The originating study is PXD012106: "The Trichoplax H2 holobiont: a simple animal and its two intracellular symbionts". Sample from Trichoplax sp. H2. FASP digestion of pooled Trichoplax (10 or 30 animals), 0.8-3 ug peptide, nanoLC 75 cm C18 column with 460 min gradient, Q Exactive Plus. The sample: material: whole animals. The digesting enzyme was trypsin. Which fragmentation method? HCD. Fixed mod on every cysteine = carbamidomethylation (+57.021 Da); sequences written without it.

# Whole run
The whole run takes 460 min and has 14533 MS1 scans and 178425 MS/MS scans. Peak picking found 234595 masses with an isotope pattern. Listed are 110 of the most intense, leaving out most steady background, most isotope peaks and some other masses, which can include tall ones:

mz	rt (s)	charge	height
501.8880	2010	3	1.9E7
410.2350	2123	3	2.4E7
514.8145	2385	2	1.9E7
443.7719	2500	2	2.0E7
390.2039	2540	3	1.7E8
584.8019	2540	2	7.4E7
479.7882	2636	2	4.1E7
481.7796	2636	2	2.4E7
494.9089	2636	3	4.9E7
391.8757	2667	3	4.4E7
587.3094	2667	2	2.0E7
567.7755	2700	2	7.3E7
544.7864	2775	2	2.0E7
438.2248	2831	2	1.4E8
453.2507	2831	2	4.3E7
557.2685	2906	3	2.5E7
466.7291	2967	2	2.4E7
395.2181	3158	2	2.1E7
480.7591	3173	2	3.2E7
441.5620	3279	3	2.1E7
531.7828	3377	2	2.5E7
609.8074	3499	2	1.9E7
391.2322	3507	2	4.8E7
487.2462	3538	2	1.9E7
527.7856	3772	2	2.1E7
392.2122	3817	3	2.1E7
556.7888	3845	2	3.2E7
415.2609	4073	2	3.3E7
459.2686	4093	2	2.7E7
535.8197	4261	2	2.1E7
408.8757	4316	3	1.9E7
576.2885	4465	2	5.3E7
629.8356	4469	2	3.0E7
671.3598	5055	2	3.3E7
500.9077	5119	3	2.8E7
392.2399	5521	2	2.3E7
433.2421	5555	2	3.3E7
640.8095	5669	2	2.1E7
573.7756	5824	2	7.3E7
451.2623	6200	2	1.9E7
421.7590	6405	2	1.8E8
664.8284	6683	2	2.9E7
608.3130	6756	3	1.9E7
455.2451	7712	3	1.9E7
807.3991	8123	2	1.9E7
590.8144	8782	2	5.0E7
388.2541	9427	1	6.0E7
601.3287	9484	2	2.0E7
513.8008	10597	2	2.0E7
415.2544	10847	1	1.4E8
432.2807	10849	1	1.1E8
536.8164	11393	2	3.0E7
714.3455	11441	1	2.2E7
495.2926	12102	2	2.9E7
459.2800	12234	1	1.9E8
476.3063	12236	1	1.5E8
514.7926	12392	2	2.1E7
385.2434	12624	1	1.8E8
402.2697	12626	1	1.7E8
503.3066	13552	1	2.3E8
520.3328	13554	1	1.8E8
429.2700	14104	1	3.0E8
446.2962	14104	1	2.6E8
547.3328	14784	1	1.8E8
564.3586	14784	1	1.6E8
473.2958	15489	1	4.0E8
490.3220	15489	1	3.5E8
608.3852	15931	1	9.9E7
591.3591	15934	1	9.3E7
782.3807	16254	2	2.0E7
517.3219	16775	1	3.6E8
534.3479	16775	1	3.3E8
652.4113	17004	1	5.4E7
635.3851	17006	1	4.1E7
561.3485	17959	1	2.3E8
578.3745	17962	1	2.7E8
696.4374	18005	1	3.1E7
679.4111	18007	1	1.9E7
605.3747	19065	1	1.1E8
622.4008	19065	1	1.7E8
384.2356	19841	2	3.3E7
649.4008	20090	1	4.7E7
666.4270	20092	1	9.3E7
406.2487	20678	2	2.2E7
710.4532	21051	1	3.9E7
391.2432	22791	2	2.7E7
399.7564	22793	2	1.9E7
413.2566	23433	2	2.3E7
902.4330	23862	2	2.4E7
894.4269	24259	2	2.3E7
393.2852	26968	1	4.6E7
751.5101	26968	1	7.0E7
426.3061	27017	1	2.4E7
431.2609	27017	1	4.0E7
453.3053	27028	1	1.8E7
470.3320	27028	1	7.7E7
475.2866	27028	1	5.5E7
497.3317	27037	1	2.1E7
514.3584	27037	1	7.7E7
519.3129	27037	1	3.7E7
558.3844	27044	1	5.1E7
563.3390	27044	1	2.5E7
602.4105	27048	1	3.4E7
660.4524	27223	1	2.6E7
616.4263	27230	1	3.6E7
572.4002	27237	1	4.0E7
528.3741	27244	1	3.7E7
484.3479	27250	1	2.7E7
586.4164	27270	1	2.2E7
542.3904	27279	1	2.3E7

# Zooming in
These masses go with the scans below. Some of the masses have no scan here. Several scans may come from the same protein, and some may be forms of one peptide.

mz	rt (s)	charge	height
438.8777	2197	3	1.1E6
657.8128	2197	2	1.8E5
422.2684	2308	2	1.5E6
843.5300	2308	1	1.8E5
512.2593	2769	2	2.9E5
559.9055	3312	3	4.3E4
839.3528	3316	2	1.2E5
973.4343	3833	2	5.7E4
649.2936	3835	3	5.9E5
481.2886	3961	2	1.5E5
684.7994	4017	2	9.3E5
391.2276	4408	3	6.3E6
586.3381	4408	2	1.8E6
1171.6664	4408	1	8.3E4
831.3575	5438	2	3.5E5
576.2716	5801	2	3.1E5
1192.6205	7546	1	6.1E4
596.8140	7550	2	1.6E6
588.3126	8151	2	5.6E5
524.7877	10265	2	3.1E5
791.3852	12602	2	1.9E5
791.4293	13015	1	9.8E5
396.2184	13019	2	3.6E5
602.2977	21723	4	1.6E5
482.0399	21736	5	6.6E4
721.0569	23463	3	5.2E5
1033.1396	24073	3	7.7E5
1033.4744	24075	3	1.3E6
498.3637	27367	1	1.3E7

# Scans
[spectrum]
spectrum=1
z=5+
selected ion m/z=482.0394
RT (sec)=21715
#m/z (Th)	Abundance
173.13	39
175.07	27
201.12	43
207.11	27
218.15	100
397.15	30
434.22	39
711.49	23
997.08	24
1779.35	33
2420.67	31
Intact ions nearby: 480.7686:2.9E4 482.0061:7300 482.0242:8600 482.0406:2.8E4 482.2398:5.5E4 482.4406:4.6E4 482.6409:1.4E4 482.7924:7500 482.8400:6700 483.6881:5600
Ranked matches:
- SSLLDAISGHDPHHAISSFSEAK (confidence 0.60)
Source protein: Serine/threonine-protein phosphatase (TRIADDRAFT_24726, B3RW45, Trichoplax adhaerens), if the peptide is right
Peak labels: b2 at 175.07, y2-NH3 at 201.12, y2 at 218.15, int. SGHD at 397.15, y4 at 434.22

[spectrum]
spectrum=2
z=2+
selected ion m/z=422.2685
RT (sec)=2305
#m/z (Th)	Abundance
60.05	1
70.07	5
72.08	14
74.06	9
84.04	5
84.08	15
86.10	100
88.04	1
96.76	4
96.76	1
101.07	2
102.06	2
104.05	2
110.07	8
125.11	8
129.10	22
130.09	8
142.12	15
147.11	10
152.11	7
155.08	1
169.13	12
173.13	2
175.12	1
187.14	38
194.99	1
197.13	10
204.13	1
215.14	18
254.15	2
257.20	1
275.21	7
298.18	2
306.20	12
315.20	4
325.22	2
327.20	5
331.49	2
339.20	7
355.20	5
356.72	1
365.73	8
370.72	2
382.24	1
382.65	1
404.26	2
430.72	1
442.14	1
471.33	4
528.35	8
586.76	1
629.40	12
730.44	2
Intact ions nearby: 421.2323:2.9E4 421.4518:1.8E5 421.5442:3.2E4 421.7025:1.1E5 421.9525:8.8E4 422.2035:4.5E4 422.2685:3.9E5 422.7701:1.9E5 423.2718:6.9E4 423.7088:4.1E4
Ranked matches:
- LTTGPVKK (confidence 0.99)
Source protein: Doublecortin domain-containing protein (TRIADDRAFT_54943, B3RTF1, Trichoplax adhaerens)
Peak labels: Imm-P at 70.07, Imm-V at 72.08, Imm-T at 74.06, Imm-K-NH3 at 84.08, Imm-L/I at 86.10, y1-H2O at 129.10, y1-NH3 at 130.09, y1 at 147.11, int. GP at 155.08, a2 at 187.14, b2-H2O at 197.13, b2 at 215.14, int. GPV at 254.15, y2-H2O at 257.20, y2 at 275.21, b3-H2O at 298.18, y6-H2O++ at 306.20, y6++ at 315.20, int. PVK at 325.22, b4-H2O at 355.20, y7-H2O++ at 356.72, y7++ at 365.73, int. GPVK at 382.24, y4 at 471.33, y5 at 528.35, y6 at 629.40

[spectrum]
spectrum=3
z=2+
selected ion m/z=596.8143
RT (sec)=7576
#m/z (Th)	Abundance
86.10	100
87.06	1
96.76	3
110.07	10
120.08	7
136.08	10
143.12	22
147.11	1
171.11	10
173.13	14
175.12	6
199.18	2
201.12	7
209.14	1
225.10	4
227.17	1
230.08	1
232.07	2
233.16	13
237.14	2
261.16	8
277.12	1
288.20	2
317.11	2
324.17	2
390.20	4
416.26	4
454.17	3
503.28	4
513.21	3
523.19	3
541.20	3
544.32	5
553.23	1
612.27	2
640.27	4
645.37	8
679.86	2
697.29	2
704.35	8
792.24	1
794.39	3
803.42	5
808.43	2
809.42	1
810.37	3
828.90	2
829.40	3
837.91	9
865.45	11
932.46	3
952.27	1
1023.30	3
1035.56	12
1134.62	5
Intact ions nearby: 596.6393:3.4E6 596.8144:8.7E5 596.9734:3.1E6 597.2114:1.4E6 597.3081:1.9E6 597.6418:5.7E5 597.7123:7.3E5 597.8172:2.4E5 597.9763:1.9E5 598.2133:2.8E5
Ranked matches:
- LFEVGGSPGTTK (confidence 0.99)
Source protein: Serine/threonine-protein phosphatase (TRIADDRAFT_24726, B3RW45, Trichoplax adhaerens)
Peak labels: Imm-L/I at 86.10, Imm-F at 120.08, y1 at 147.11, a2 at 233.16, b2 at 261.16, int. FE at 277.12, b3 at 390.20, y5 at 503.28, y8 at 704.35, y9 at 803.42, y10 at 932.46
Looks chimeric with: ISNDSHVGLGYTQQLR/3 at m/z 596.64, with y1 at 175.12, b2 at 201.12, y2 at 288.20, y3 at 416.26, y4 at 544.32, y5 at 645.37, y6 at 808.43, b8 at 810.37, y7 at 865.45, y9 at 1035.56, y10 at 1134.62

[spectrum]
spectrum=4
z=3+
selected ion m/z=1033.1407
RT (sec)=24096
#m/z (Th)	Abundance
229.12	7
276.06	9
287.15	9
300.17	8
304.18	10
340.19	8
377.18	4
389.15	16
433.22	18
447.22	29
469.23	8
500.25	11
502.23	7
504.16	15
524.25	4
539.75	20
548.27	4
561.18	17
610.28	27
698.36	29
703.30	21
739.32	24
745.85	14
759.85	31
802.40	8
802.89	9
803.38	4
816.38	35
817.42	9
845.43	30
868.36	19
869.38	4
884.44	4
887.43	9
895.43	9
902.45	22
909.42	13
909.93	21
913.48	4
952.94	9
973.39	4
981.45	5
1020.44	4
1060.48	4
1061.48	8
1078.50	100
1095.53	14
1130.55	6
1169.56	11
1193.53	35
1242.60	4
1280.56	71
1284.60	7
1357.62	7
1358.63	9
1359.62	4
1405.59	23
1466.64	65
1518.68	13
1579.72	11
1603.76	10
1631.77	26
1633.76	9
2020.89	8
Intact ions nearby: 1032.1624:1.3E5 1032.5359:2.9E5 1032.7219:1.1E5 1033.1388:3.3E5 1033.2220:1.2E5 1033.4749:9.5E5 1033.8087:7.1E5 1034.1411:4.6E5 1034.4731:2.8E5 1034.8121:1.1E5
Ranked matches:
- FREPPAFGPMCDLLWSDPLEEYGNEK (confidence 0.99)
Source protein: Serine/threonine-protein phosphatase (TRIADDRAFT_24726, B3RW45, Trichoplax adhaerens)
Peak labels: int. DL at 229.12, int. CD at 276.06, b2-NH3 at 287.15, int. LW at 300.17, b2 at 304.18, int. PLE at 340.19, int. CDL at 389.15, b3 at 433.22, y4 at 447.22, int. PLEE at 469.23, b9++ at 500.25, int. CDLL at 502.23, int. PMCD at 504.16, y9++ at 539.75, y5 at 610.28, b6 at 698.36, b12++ at 703.30, y6 at 739.32, b13++ at 759.85, b14++ at 816.38, b7 at 845.43, y7 at 868.36, b8-H2O at 884.44, b8 at 902.45, b15++ at 909.42, b16++ at 952.94, y8 at 981.45, y9-H2O at 1060.48, y9-NH3 at 1061.48, y9 at 1078.50, b10 at 1130.55, y10 at 1193.53, y11 at 1280.56, b12 at 1405.59, y12 at 1466.64, b13 at 1518.68, y13 at 1579.72, a14 at 1603.76, b14 at 1631.77

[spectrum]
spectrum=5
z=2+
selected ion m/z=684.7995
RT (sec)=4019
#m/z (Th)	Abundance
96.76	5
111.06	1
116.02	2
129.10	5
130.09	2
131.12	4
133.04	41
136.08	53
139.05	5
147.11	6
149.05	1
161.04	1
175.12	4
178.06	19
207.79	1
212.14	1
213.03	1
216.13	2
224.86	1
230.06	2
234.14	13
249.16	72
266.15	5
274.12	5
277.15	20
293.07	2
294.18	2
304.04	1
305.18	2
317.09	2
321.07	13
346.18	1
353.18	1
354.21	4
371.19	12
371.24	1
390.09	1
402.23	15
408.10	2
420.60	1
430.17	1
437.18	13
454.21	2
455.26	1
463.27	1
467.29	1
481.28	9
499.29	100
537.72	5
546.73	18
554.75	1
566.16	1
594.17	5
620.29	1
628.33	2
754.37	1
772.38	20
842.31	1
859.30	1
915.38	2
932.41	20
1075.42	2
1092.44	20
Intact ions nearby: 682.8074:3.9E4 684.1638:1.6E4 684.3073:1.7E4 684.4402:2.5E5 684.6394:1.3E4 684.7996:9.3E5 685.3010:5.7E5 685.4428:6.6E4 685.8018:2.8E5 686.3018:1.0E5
Ranked matches:
- YLCCSGEPPASK (confidence 0.99)
Source protein: Doublecortin domain-containing protein (TRIADDRAFT_54943, B3RTF1, Trichoplax adhaerens)
Peak labels: y1-H2O at 129.10, y1-NH3 at 130.09, Imm-C(cam) at 133.04, Imm-Y at 136.08, y1 at 147.11, y2-H2O at 216.13, y2 at 234.14, a2 at 249.16, int. PPA at 266.15, int. LC at 274.12, b2 at 277.15, int. CC-CO at 293.07, y3 at 305.18, int. CC at 321.07, int. PPAS at 353.18, int. CCS-H2O at 390.09, y4 at 402.23, int. CCS at 408.10, b3 at 437.18, y5-H2O at 481.28, y5 at 499.29, y10-H2O++ at 537.72, y10++ at 546.73, y6 at 628.33, y8-H2O at 754.37, y8 at 772.38, y9-NH3 at 915.38, y9 at 932.41, y10-NH3 at 1075.42, y10 at 1092.44

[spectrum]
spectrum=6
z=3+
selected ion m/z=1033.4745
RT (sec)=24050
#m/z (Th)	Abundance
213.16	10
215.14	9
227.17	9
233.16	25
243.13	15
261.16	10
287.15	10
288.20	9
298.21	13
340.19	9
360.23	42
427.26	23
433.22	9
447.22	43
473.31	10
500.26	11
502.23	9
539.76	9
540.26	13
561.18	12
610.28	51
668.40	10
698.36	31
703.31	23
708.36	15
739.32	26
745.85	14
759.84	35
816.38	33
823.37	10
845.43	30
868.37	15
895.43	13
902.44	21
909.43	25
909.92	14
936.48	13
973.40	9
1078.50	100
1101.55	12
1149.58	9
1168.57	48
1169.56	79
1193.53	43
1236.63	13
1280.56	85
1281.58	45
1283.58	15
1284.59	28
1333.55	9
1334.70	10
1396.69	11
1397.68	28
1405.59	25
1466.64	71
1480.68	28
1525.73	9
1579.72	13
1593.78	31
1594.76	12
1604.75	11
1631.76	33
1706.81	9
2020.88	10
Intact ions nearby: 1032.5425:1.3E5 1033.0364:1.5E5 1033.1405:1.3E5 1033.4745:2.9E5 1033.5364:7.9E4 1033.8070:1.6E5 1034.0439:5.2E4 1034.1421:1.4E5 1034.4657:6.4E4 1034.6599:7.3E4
Ranked matches:
- FREPPAFGPMCDLLWSDPLEEYGNEK picked at isotope +1 (confidence 0.99)
Source protein: Serine/threonine-protein phosphatase (TRIADDRAFT_24726, B3RW45, Trichoplax adhaerens)
Peak labels: int. LE-CO at 215.14, int. LL at 227.17, int. LE at 243.13, b2-NH3 at 287.15, int. PLE at 340.19, b3 at 433.22, y4 at 447.22, b9++ at 500.26, int. CDLL at 502.23, y9++ at 539.76, y9++ iso1 at 540.26, y5 at 610.28, b6 at 698.36, b12++ at 703.31, y6 at 739.32, b13++ at 759.84, b14++ at 816.38, b7 at 845.43, y7 at 868.37, b8 at 902.44, b15++ at 909.43, y9 at 1078.50, y10 at 1193.53, y11 at 1280.56, b12 at 1405.59, y12 at 1466.64, y13 at 1579.72, b14 at 1631.76

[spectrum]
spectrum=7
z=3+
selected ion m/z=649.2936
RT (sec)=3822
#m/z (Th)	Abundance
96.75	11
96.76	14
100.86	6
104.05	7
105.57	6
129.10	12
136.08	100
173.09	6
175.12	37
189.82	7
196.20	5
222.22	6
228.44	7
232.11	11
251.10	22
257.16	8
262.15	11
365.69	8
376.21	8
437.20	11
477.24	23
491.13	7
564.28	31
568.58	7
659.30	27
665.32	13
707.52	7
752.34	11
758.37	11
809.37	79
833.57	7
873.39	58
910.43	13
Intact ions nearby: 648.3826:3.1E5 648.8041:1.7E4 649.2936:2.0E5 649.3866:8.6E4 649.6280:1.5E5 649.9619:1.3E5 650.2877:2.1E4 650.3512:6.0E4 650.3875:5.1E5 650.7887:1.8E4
Ranked matches:
- AGRENMVDYTGSTSSQSR (confidence 0.99)
Source protein: Doublecortin domain-containing protein (TRIADDRAFT_54943, B3RTF1, Trichoplax adhaerens)
Peak labels: Imm-M at 104.05, Imm-Y at 136.08, y1 at 175.12, y2 at 262.15, b8++ at 437.20, y4 at 477.24, y5 at 564.28, b6 at 659.30, y6 at 665.32, b7 at 758.37, b8 at 873.39, y9 at 910.43

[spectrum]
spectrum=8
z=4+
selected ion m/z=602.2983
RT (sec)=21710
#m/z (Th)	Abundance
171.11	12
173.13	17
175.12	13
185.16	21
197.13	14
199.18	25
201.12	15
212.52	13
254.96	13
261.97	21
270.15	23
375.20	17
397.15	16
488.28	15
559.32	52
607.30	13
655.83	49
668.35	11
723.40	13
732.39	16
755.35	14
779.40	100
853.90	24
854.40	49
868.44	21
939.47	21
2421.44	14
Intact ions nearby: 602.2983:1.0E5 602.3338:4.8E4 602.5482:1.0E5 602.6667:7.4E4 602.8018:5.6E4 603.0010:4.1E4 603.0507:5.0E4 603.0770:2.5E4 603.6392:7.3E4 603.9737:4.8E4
Ranked matches:
- SSLLDAISGHDPHHAISSFSEAK (confidence 0.90)
Source protein: Serine/threonine-protein phosphatase (TRIADDRAFT_24726, B3RW45, Trichoplax adhaerens)
Peak labels: y2-NH3 at 201.12, b3-H2O at 270.15, int. SGHD at 397.15, y11++ at 607.30, y12++ at 655.83, y7 at 755.35, y16++ at 853.90, y8 at 868.44, y9 at 939.47

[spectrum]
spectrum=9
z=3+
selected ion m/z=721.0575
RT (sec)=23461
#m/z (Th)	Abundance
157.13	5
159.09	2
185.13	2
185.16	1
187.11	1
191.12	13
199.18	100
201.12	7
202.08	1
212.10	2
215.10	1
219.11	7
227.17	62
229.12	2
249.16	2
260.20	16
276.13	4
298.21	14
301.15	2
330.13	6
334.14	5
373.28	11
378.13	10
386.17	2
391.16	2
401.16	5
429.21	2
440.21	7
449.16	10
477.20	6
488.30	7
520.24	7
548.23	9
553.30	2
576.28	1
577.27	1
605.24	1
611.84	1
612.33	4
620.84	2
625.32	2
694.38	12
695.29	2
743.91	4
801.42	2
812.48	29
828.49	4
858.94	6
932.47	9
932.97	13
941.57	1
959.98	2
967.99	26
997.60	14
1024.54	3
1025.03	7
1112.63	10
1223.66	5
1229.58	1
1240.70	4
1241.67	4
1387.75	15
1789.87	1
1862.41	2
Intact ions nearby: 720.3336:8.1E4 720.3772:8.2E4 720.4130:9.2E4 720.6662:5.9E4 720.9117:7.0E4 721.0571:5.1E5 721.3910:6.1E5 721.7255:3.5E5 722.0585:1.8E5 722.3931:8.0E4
Ranked matches:
- ILAFDDVFQDGKPNIDILK (confidence 0.99)
Source protein: Serine/threonine-protein phosphatase (TRIADDRAFT_24726, B3RW45, Trichoplax adhaerens)
Peak labels: int. LA-CO at 157.13, int. LA at 185.13, int. DV-CO at 187.11, int. AF-CO at 191.12, a2 at 199.18, int. ID-CO at 201.12, int. PN at 212.10, int. DV at 215.10, int. AF at 219.11, b2 at 227.17, int. ID at 229.12, y2 at 260.20, int. FQ at 276.13, b3 at 298.21, int. DGK at 301.15, int. DDV at 330.13, int. AFD at 334.14, y3 at 373.28, int. FDD at 378.13, int. FQD at 391.16, int. QDGK at 429.21, int. PNID at 440.21, int. FDDV at 477.20, y4 at 488.30, int. PNIDI at 553.30, y11-H2O++ at 611.84, y11-NH3++ at 612.33, y11++ at 620.84, y12++ at 694.38, y13++ at 743.91, y14++ at 801.42, y7 at 812.48, y15++ at 858.94, y16++ at 932.47, y16++ iso1 at 932.97, y17++ at 967.99, y9 at 997.60, y18++ at 1024.54, y10 at 1112.63, y11-NH3 at 1223.66, y12 at 1387.75

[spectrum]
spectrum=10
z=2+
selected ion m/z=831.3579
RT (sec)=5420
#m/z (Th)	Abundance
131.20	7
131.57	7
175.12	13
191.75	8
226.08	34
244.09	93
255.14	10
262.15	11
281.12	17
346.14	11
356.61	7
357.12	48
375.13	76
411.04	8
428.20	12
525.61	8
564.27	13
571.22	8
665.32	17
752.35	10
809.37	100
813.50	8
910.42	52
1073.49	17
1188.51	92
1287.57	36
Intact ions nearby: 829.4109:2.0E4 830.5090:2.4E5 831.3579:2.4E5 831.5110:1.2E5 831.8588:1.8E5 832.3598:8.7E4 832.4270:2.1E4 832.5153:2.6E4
Relative to scan 7, this peptide measures about 284.16 Da lighter. The peaks in common include scan 7's y1, y2, y5, y6 and y9. Moved by the same mass: scan 7's b6 to 375.13 (b3 here).
Ranked matches:
- ENMVDYTGSTSSQSR (confidence 0.99)
Source protein: Doublecortin domain-containing protein (TRIADDRAFT_54943, B3RTF1, Trichoplax adhaerens)
Peak labels: y1 at 175.12, b2-H2O at 226.08, b2 at 244.09, y2 at 262.15, int. MVD at 346.14, b3-H2O at 357.12, b3 at 375.13, y5 at 564.27, b5-H2O at 571.22, y6 at 665.32, y7 at 752.35, y8 at 809.37, y9 at 910.42, y10 at 1073.49, y11 at 1188.51, y12 at 1287.57

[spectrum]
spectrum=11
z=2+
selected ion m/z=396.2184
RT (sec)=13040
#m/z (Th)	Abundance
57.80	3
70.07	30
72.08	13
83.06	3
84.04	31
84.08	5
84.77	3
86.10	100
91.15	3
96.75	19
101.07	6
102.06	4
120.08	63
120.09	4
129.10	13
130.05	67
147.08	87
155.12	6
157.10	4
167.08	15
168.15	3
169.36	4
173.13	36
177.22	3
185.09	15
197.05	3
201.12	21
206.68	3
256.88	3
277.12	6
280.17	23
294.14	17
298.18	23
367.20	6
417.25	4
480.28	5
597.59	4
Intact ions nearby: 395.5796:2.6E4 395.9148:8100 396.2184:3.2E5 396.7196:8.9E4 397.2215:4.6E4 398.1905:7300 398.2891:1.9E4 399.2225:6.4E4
Ranked matches:
- LSPSLFQ (confidence 0.90)
Source protein: Doublecortin domain-containing protein (TRIADDRAFT_54943, B3RTF1, Trichoplax adhaerens)
Peak labels: Imm-P at 70.07, Imm-Q-NH3 at 84.04, Imm-L/I at 86.10, Imm-Q at 101.07, Imm-F at 120.08, y1-NH3 at 130.05, y1 at 147.08, int. SP-CO at 157.10, int. SP-H2O at 167.08, a2 at 173.13, int. SP at 185.09, b2 at 201.12, y2-NH3 at 277.12, b3-H2O at 280.17, y2 at 294.14, b3 at 298.18, b4-H2O at 367.20, b5-H2O at 480.28

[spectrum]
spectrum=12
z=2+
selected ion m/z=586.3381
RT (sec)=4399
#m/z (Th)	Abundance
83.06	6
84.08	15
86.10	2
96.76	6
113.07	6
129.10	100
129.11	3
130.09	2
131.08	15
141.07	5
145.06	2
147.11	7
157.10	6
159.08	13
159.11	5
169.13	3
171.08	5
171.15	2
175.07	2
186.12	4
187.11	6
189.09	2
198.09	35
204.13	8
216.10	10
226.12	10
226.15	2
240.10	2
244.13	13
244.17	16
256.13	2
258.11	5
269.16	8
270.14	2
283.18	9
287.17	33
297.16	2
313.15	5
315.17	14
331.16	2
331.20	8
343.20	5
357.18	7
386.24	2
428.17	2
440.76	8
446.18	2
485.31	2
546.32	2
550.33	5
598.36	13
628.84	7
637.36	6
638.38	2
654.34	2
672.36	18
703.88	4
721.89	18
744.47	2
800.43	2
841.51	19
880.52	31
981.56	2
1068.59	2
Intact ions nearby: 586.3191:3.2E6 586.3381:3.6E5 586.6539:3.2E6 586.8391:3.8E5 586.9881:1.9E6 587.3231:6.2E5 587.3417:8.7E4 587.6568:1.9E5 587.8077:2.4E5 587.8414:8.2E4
Ranked matches:
- SDKPVVASALGK (confidence 0.90)
Source protein: Doublecortin domain-containing protein (TRIADDRAFT_54943, B3RTF1, Trichoplax adhaerens)
Peak labels: Imm-K-NH3 at 84.08, Imm-L/I at 86.10, y1-H2O at 129.10, y1-NH3 at 130.09, y1 at 147.11, a2 at 175.07, y2-H2O at 186.12, y2-NH3 at 187.11, y2 at 204.13, b3-H2O at 313.15, b3 at 331.16, y10++ at 485.31, y6 at 546.32, y8 at 744.47, y9 at 841.51

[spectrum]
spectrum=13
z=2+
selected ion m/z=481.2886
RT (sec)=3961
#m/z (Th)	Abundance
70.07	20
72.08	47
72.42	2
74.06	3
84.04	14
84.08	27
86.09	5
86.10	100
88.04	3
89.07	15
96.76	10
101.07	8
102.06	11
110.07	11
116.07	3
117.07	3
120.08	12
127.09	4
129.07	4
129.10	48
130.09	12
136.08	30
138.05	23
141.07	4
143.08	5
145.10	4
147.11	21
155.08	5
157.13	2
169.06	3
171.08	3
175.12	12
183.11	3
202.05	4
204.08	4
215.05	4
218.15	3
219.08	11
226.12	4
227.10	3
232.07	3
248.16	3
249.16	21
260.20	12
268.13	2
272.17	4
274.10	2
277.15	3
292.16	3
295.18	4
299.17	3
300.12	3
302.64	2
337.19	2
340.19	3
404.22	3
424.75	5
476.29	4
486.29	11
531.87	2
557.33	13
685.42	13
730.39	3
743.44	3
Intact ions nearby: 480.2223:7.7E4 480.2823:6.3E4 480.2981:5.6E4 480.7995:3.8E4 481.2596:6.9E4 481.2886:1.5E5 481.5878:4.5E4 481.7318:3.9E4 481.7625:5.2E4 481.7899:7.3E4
Ranked matches:
- IYKAPELK (confidence 0.90)
Source protein: Doublecortin domain-containing protein (TRIADDRAFT_54943, B3RTF1, Trichoplax adhaerens)
Peak labels: Imm-P at 70.07, Imm-E-H2O at 84.04, Imm-K-NH3 at 84.08, Imm-L/I at 86.10, Imm-E at 102.06, y1-H2O at 129.10, y1-NH3 at 130.09, Imm-Y at 136.08, y1 at 147.11, int. PE at 227.10, a2 at 249.16, y2 at 260.20, b2 at 277.15, int. YK at 292.16, int. PEL at 340.19, y7++ at 424.75, b4 at 476.29, y4 at 486.29, y5 at 557.33, y6 at 685.42

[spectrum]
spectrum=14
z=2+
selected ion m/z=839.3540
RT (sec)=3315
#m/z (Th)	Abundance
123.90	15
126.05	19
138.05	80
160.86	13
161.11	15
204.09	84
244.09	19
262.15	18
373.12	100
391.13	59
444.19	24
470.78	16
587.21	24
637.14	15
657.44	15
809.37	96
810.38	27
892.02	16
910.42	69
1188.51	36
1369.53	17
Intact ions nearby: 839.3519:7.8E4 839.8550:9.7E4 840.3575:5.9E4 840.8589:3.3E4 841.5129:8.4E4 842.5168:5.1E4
Against scan 10, this peptide measures about 15.99 Da heavier. Shared peaks include that scan's b2, y2, y8, y9 and y11. Moved by the same mass: that scan's b3 to 391.13.
Ranked matches:
- ENM[Oxidation]VDYTGSTSSQSR (confidence 0.90)
Source protein: Doublecortin domain-containing protein (TRIADDRAFT_54943, B3RTF1, Trichoplax adhaerens)
Peak labels: b2 at 244.09, y2 at 262.15, b3-H2O at 373.12, b3 at 391.13, b5-H2O at 587.21, y8 at 809.37, y9 at 910.42, y11 at 1188.51

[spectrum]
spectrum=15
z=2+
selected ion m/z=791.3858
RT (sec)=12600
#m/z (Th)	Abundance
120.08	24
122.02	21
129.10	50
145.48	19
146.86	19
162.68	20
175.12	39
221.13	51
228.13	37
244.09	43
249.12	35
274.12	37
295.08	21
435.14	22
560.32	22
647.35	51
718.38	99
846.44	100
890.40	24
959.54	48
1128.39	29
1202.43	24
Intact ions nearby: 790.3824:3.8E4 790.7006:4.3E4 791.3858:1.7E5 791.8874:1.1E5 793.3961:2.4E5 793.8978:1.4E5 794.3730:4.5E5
Ranked matches:
- TFDQMLQASTNAVR (confidence 0.99)
Source protein: Doublecortin domain-containing protein (TRIADDRAFT_54943, B3RTF1, Trichoplax adhaerens)
Peak labels: Imm-F at 120.08, y1 at 175.12, a2 at 221.13, int. DQ at 244.09, b2 at 249.12, y5 at 560.32, y6 at 647.35, y7 at 718.38, y8 at 846.44, y9 at 959.54

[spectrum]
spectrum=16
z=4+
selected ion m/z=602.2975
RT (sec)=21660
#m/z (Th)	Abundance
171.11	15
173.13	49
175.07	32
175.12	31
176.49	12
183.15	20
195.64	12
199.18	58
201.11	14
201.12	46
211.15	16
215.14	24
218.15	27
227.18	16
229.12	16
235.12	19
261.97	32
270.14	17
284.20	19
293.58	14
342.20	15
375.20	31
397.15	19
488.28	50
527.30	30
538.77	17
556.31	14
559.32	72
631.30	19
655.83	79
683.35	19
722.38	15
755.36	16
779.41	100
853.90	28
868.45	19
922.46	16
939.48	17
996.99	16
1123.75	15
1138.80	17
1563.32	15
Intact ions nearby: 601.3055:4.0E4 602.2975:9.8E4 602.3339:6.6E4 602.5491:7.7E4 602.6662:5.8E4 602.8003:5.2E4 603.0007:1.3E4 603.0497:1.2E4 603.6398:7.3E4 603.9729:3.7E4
The same precursor as scan 8. The peaks in common include that scan's y7, y8, y9, y12++ and y16++.
Ranked matches:
- SSLLDAISGHDPHHAISSFSEAK (confidence 0.90)
Source protein: Serine/threonine-protein phosphatase (TRIADDRAFT_24726, B3RW45, Trichoplax adhaerens)
Peak labels: b2 at 175.07, y2-NH3 at 201.12, y2 at 218.15, b3-H2O at 270.14, int. LLD at 342.20, int. SGHD at 397.15, y10++ at 538.77, y12++ at 655.83, y7 at 755.36, y16++ at 853.90, y8 at 868.45, y9-NH3 at 922.46, y9 at 939.48

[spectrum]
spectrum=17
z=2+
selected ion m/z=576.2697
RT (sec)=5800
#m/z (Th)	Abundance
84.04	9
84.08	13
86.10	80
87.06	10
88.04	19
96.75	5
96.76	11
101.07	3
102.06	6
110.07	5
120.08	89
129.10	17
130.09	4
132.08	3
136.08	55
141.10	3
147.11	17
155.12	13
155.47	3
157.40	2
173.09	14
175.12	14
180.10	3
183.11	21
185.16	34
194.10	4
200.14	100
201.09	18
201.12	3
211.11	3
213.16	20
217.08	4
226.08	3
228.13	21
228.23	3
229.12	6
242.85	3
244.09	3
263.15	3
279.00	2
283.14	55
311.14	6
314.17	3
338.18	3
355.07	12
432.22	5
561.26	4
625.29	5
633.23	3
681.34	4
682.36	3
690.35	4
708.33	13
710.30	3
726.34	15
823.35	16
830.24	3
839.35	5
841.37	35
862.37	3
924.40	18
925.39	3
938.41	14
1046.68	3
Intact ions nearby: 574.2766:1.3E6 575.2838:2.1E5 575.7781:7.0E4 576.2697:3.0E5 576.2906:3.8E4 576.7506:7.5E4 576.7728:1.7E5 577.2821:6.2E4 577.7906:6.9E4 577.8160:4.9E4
Ranked matches:
- NLTDFENNGK (confidence 0.99)
Source protein: Doublecortin domain-containing protein (TRIADDRAFT_54943, B3RTF1, Trichoplax adhaerens)
Peak labels: Imm-E-H2O at 84.04, Imm-K-NH3 at 84.08, Imm-L/I at 86.10, a1 at 87.06, Imm-D at 88.04, Imm-E at 102.06, Imm-F at 120.08, y1-H2O at 129.10, y1-NH3 at 130.09, y1 at 147.11, a2 at 200.14, b2-NH3 at 211.11, int. TD at 217.08, int. EN-H2O at 226.08, b2 at 228.13, int. EN at 244.09, y4 at 432.22, y5 at 561.26, y6 at 708.33, y7 at 823.35, y8 at 924.40

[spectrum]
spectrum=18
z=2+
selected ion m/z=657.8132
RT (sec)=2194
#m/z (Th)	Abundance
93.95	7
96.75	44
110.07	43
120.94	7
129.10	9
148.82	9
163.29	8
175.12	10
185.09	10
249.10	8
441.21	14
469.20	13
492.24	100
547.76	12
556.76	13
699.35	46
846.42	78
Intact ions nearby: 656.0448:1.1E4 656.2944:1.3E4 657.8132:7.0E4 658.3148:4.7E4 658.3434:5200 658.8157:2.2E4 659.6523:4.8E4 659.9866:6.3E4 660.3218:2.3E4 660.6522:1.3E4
Ranked matches:
- TTEHFSHNSVR (confidence 0.99)
Source protein: Serine/threonine-protein phosphatase (TRIADDRAFT_24726, B3RW45, Trichoplax adhaerens)
Peak labels: Imm-H at 110.07, y1 at 175.12, b2-H2O at 185.09, a4 at 441.21, b4 at 469.20, y8++ at 492.24, y9-H2O++ at 547.76, y9++ at 556.76, y6 at 699.35, y7 at 846.42

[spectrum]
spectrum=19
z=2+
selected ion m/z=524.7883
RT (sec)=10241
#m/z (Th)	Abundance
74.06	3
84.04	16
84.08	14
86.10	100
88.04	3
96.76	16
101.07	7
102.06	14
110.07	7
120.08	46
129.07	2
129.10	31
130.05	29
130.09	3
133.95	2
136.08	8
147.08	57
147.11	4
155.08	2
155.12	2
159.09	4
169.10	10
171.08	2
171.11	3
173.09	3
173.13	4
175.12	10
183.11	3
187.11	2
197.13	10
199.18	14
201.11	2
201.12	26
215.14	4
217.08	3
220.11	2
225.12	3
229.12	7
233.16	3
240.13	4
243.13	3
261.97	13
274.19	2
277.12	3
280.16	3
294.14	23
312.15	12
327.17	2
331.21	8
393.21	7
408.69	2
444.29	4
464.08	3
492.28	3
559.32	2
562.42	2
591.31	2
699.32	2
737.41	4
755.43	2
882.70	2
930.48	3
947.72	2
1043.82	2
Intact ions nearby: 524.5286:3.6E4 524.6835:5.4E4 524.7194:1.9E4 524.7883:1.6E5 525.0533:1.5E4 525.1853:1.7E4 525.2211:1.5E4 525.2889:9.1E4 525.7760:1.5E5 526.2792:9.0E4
Ranked matches:
- EKLSPSLFQ (confidence 0.80)
Source protein: Doublecortin domain-containing protein (TRIADDRAFT_54943, B3RTF1, Trichoplax adhaerens), if the peptide is right
Peak labels: Imm-E-H2O at 84.04, Imm-K-NH3 at 84.08, Imm-L/I at 86.10, Imm-Q at 101.07, a1 at 102.06, Imm-F at 120.08, y1-H2O at 129.07, y1-NH3 at 130.05, y1 at 147.08, int. LS-CO at 173.13, int. LS-H2O at 183.11, int. LS at 201.12, b2-H2O at 240.13, y2-NH3 at 277.12, y2 at 294.14, y5 at 591.31, b7-H2O at 737.41, b7 at 755.43

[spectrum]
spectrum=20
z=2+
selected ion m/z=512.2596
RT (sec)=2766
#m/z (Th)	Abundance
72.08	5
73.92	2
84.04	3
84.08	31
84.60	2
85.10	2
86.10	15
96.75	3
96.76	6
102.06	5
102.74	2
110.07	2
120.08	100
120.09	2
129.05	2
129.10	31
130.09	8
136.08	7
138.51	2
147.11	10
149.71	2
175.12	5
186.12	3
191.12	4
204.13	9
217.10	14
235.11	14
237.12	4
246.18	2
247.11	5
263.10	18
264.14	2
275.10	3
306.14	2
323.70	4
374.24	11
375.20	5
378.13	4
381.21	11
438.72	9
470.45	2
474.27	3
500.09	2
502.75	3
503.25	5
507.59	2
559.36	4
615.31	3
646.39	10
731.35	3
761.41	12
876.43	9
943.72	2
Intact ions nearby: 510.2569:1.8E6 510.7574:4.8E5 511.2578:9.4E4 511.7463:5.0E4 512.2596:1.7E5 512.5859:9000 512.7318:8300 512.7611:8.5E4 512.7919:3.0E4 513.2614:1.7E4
Ranked matches:
- FDDSGKGLGK (confidence 0.99)
Source protein: Doublecortin domain-containing protein (TRIADDRAFT_54943, B3RTF1, Trichoplax adhaerens)
Peak labels: Imm-K-NH3 at 84.08, Imm-L/I at 86.10, Imm-F at 120.08, y1-H2O at 129.10, y1-NH3 at 130.09, y1 at 147.11, y2-H2O at 186.12, y2 at 204.13, a2 at 235.11, b2 at 263.10, y7++ at 323.70, y4 at 374.24, b3 at 378.13, y8++ at 381.21, y9++ at 438.72, precursor-H2O++ at 503.25, y6 at 559.36, y7 at 646.39, y8 at 761.41, y9 at 876.43

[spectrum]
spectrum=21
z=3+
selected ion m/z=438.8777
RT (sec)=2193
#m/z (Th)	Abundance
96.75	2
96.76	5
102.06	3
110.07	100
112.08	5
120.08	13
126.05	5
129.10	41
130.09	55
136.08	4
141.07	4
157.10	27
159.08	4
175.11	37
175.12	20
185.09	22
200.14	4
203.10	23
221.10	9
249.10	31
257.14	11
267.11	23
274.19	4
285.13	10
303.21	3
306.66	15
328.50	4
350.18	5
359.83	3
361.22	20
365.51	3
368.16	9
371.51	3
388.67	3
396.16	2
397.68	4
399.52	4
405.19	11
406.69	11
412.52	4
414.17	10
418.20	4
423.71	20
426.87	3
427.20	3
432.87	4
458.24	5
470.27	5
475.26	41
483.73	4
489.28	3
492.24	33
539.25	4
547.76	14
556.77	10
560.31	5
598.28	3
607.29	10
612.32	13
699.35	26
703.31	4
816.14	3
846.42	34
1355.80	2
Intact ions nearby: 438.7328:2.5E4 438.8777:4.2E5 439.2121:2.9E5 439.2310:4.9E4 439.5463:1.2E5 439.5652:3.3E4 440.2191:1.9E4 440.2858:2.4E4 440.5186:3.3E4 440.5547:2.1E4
The same neutral mass as scan 18, at another charge and at about the same time. Recurring here: scan 18's y1, y6, y7, y8++ and y9++.
Ranked matches:
- TTEHFSHNSVR (confidence 0.99)
Source protein: Serine/threonine-protein phosphatase (TRIADDRAFT_24726, B3RW45, Trichoplax adhaerens)
Peak labels: Imm-E at 102.06, Imm-H at 110.07, Imm-F at 120.08, a2 at 175.11, y1 at 175.12, b2-H2O at 185.09, b2 at 203.10, int. EH-H2O at 249.10, int. HF-CO at 257.14, int. EH at 267.11, y2 at 274.19, int. HF at 285.13, y5++ at 306.66, y8+++ at 328.50, y6++ at 350.18, y3 at 361.22, int. TEH at 368.16, y9+++ at 371.51, y10+++ at 405.19, int. EHF at 414.17, y7++ at 423.71, precursor-H2O+++ at 432.87, y4-NH3 at 458.24, y4 at 475.26, y8-NH3++ at 483.73, y8++ at 492.24, y9-H2O++ at 547.76, y9++ at 556.77, y10-H2O++ at 598.28, y10++ at 607.29, y5 at 612.32, y6 at 699.35, b6 at 703.31, y7 at 846.42

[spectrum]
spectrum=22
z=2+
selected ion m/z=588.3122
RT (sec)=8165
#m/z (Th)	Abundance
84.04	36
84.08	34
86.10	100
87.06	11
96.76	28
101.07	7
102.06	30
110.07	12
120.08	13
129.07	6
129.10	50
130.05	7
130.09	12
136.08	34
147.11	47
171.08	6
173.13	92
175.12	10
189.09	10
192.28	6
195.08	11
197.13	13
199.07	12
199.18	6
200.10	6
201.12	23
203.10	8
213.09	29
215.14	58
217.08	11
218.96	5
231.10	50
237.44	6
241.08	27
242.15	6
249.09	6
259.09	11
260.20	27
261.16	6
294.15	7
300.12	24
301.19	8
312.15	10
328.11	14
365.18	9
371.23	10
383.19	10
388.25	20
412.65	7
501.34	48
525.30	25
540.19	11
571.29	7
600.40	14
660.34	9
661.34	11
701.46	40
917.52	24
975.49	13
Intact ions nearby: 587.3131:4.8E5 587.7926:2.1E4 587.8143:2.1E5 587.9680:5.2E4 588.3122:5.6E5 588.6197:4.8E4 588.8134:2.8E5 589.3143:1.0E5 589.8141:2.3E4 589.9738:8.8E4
Ranked matches:
- EESETVLQLK (confidence 0.99)
Source protein: Serine/threonine-protein phosphatase (TRIADDRAFT_24726, B3RW45, Trichoplax adhaerens)
Peak labels: Imm-E-H2O at 84.04, Imm-K-NH3 at 84.08, Imm-L/I at 86.10, Imm-Q at 101.07, a1 at 102.06, y1-H2O at 129.10, y1-NH3 at 130.09, y1 at 147.11, a2 at 231.10, b2-H2O at 241.08, b2 at 259.09, y2 at 260.20, b3-H2O at 328.11, y3-NH3 at 371.23, y3 at 388.25, y4 at 501.34, y5 at 600.40, y6 at 701.46, y8 at 917.52

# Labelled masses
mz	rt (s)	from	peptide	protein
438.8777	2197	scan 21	TTEHFSHNSVR	Serine/threonine-protein phosphatase (B3RW45)
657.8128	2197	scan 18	TTEHFSHNSVR	Serine/threonine-protein phosphatase (B3RW45)
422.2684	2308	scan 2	LTTGPVKK	Doublecortin domain-containing protein (B3RTF1)
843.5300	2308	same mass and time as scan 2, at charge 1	LTTGPVKK	Doublecortin domain-containing protein (B3RTF1)
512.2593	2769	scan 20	FDDSGKGLGK	Doublecortin domain-containing protein (B3RTF1)
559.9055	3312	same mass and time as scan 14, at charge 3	ENM[Oxidation]VDYTGSTSSQSR	Doublecortin domain-containing protein (B3RTF1)
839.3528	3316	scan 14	ENM[Oxidation]VDYTGSTSSQSR	Doublecortin domain-containing protein (B3RTF1)
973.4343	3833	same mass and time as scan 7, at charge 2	AGRENMVDYTGSTSSQSR	Doublecortin domain-containing protein (B3RTF1)
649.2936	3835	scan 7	AGRENMVDYTGSTSSQSR	Doublecortin domain-containing protein (B3RTF1)
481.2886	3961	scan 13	IYKAPELK	Doublecortin domain-containing protein (B3RTF1)
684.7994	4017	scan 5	YLCCSGEPPASK	Doublecortin domain-containing protein (B3RTF1)
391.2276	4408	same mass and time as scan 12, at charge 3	SDKPVVASALGK	Doublecortin domain-containing protein (B3RTF1)
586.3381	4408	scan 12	SDKPVVASALGK	Doublecortin domain-containing protein (B3RTF1)
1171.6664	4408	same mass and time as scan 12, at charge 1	SDKPVVASALGK	Doublecortin domain-containing protein (B3RTF1)
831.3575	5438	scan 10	ENMVDYTGSTSSQSR	Doublecortin domain-containing protein (B3RTF1)
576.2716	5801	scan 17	NLTDFENNGK	Doublecortin domain-containing protein (B3RTF1)
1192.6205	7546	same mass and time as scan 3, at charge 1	LFEVGGSPGTTK	Serine/threonine-protein phosphatase (B3RW45)
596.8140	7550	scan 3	LFEVGGSPGTTK	Serine/threonine-protein phosphatase (B3RW45)
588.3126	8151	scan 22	EESETVLQLK	Serine/threonine-protein phosphatase (B3RW45)
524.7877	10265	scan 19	EKLSPSLFQ (uncertain)	Doublecortin domain-containing protein (B3RTF1), if the peptide is right
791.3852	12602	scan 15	TFDQMLQASTNAVR	Doublecortin domain-containing protein (B3RTF1)
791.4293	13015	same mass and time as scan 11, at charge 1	LSPSLFQ	Doublecortin domain-containing protein (B3RTF1)
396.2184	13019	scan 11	LSPSLFQ	Doublecortin domain-containing protein (B3RTF1)
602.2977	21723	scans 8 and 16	SSLLDAISGHDPHHAISSFSEAK	Serine/threonine-protein phosphatase (B3RW45)
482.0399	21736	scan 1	SSLLDAISGHDPHHAISSFSEAK (uncertain)	Serine/threonine-protein phosphatase (B3RW45), if the peptide is right
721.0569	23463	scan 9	ILAFDDVFQDGKPNIDILK	Serine/threonine-protein phosphatase (B3RW45)
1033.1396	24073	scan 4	FREPPAFGPMCDLLWSDPLEEYGNEK	Serine/threonine-protein phosphatase (B3RW45)
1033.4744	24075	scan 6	FREPPAFGPMCDLLWSDPLEEYGNEK picked at isotope +1	Serine/threonine-protein phosphatase (B3RW45)
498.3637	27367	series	probably an ethoxylated polymer, one of a series 44.026 Da apart in neutral mass	-

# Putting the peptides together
- Scans 2, 5, 7, 10, 11, 12, 13, 14, 15, 17 and 20: 10 peptides of Doublecortin domain-containing protein (TRIADDRAFT_54943, B3RTF1, Trichoplax adhaerens). These scans cover residues 27-54, 66-77, 114-143, 148-169 and 172-178 of its 178 residues. Scan 19 may belong here too.
- Scans 3, 4, 6, 8, 9, 16, 18, 21 and 22: 6 peptides of Serine/threonine-protein phosphatase (TRIADDRAFT_24726, B3RW45, Trichoplax adhaerens). These scans cover residues 8-26, 80-91, 197-233, 399-408 and 426-448 of its 473 residues. Scan 1 may belong here too.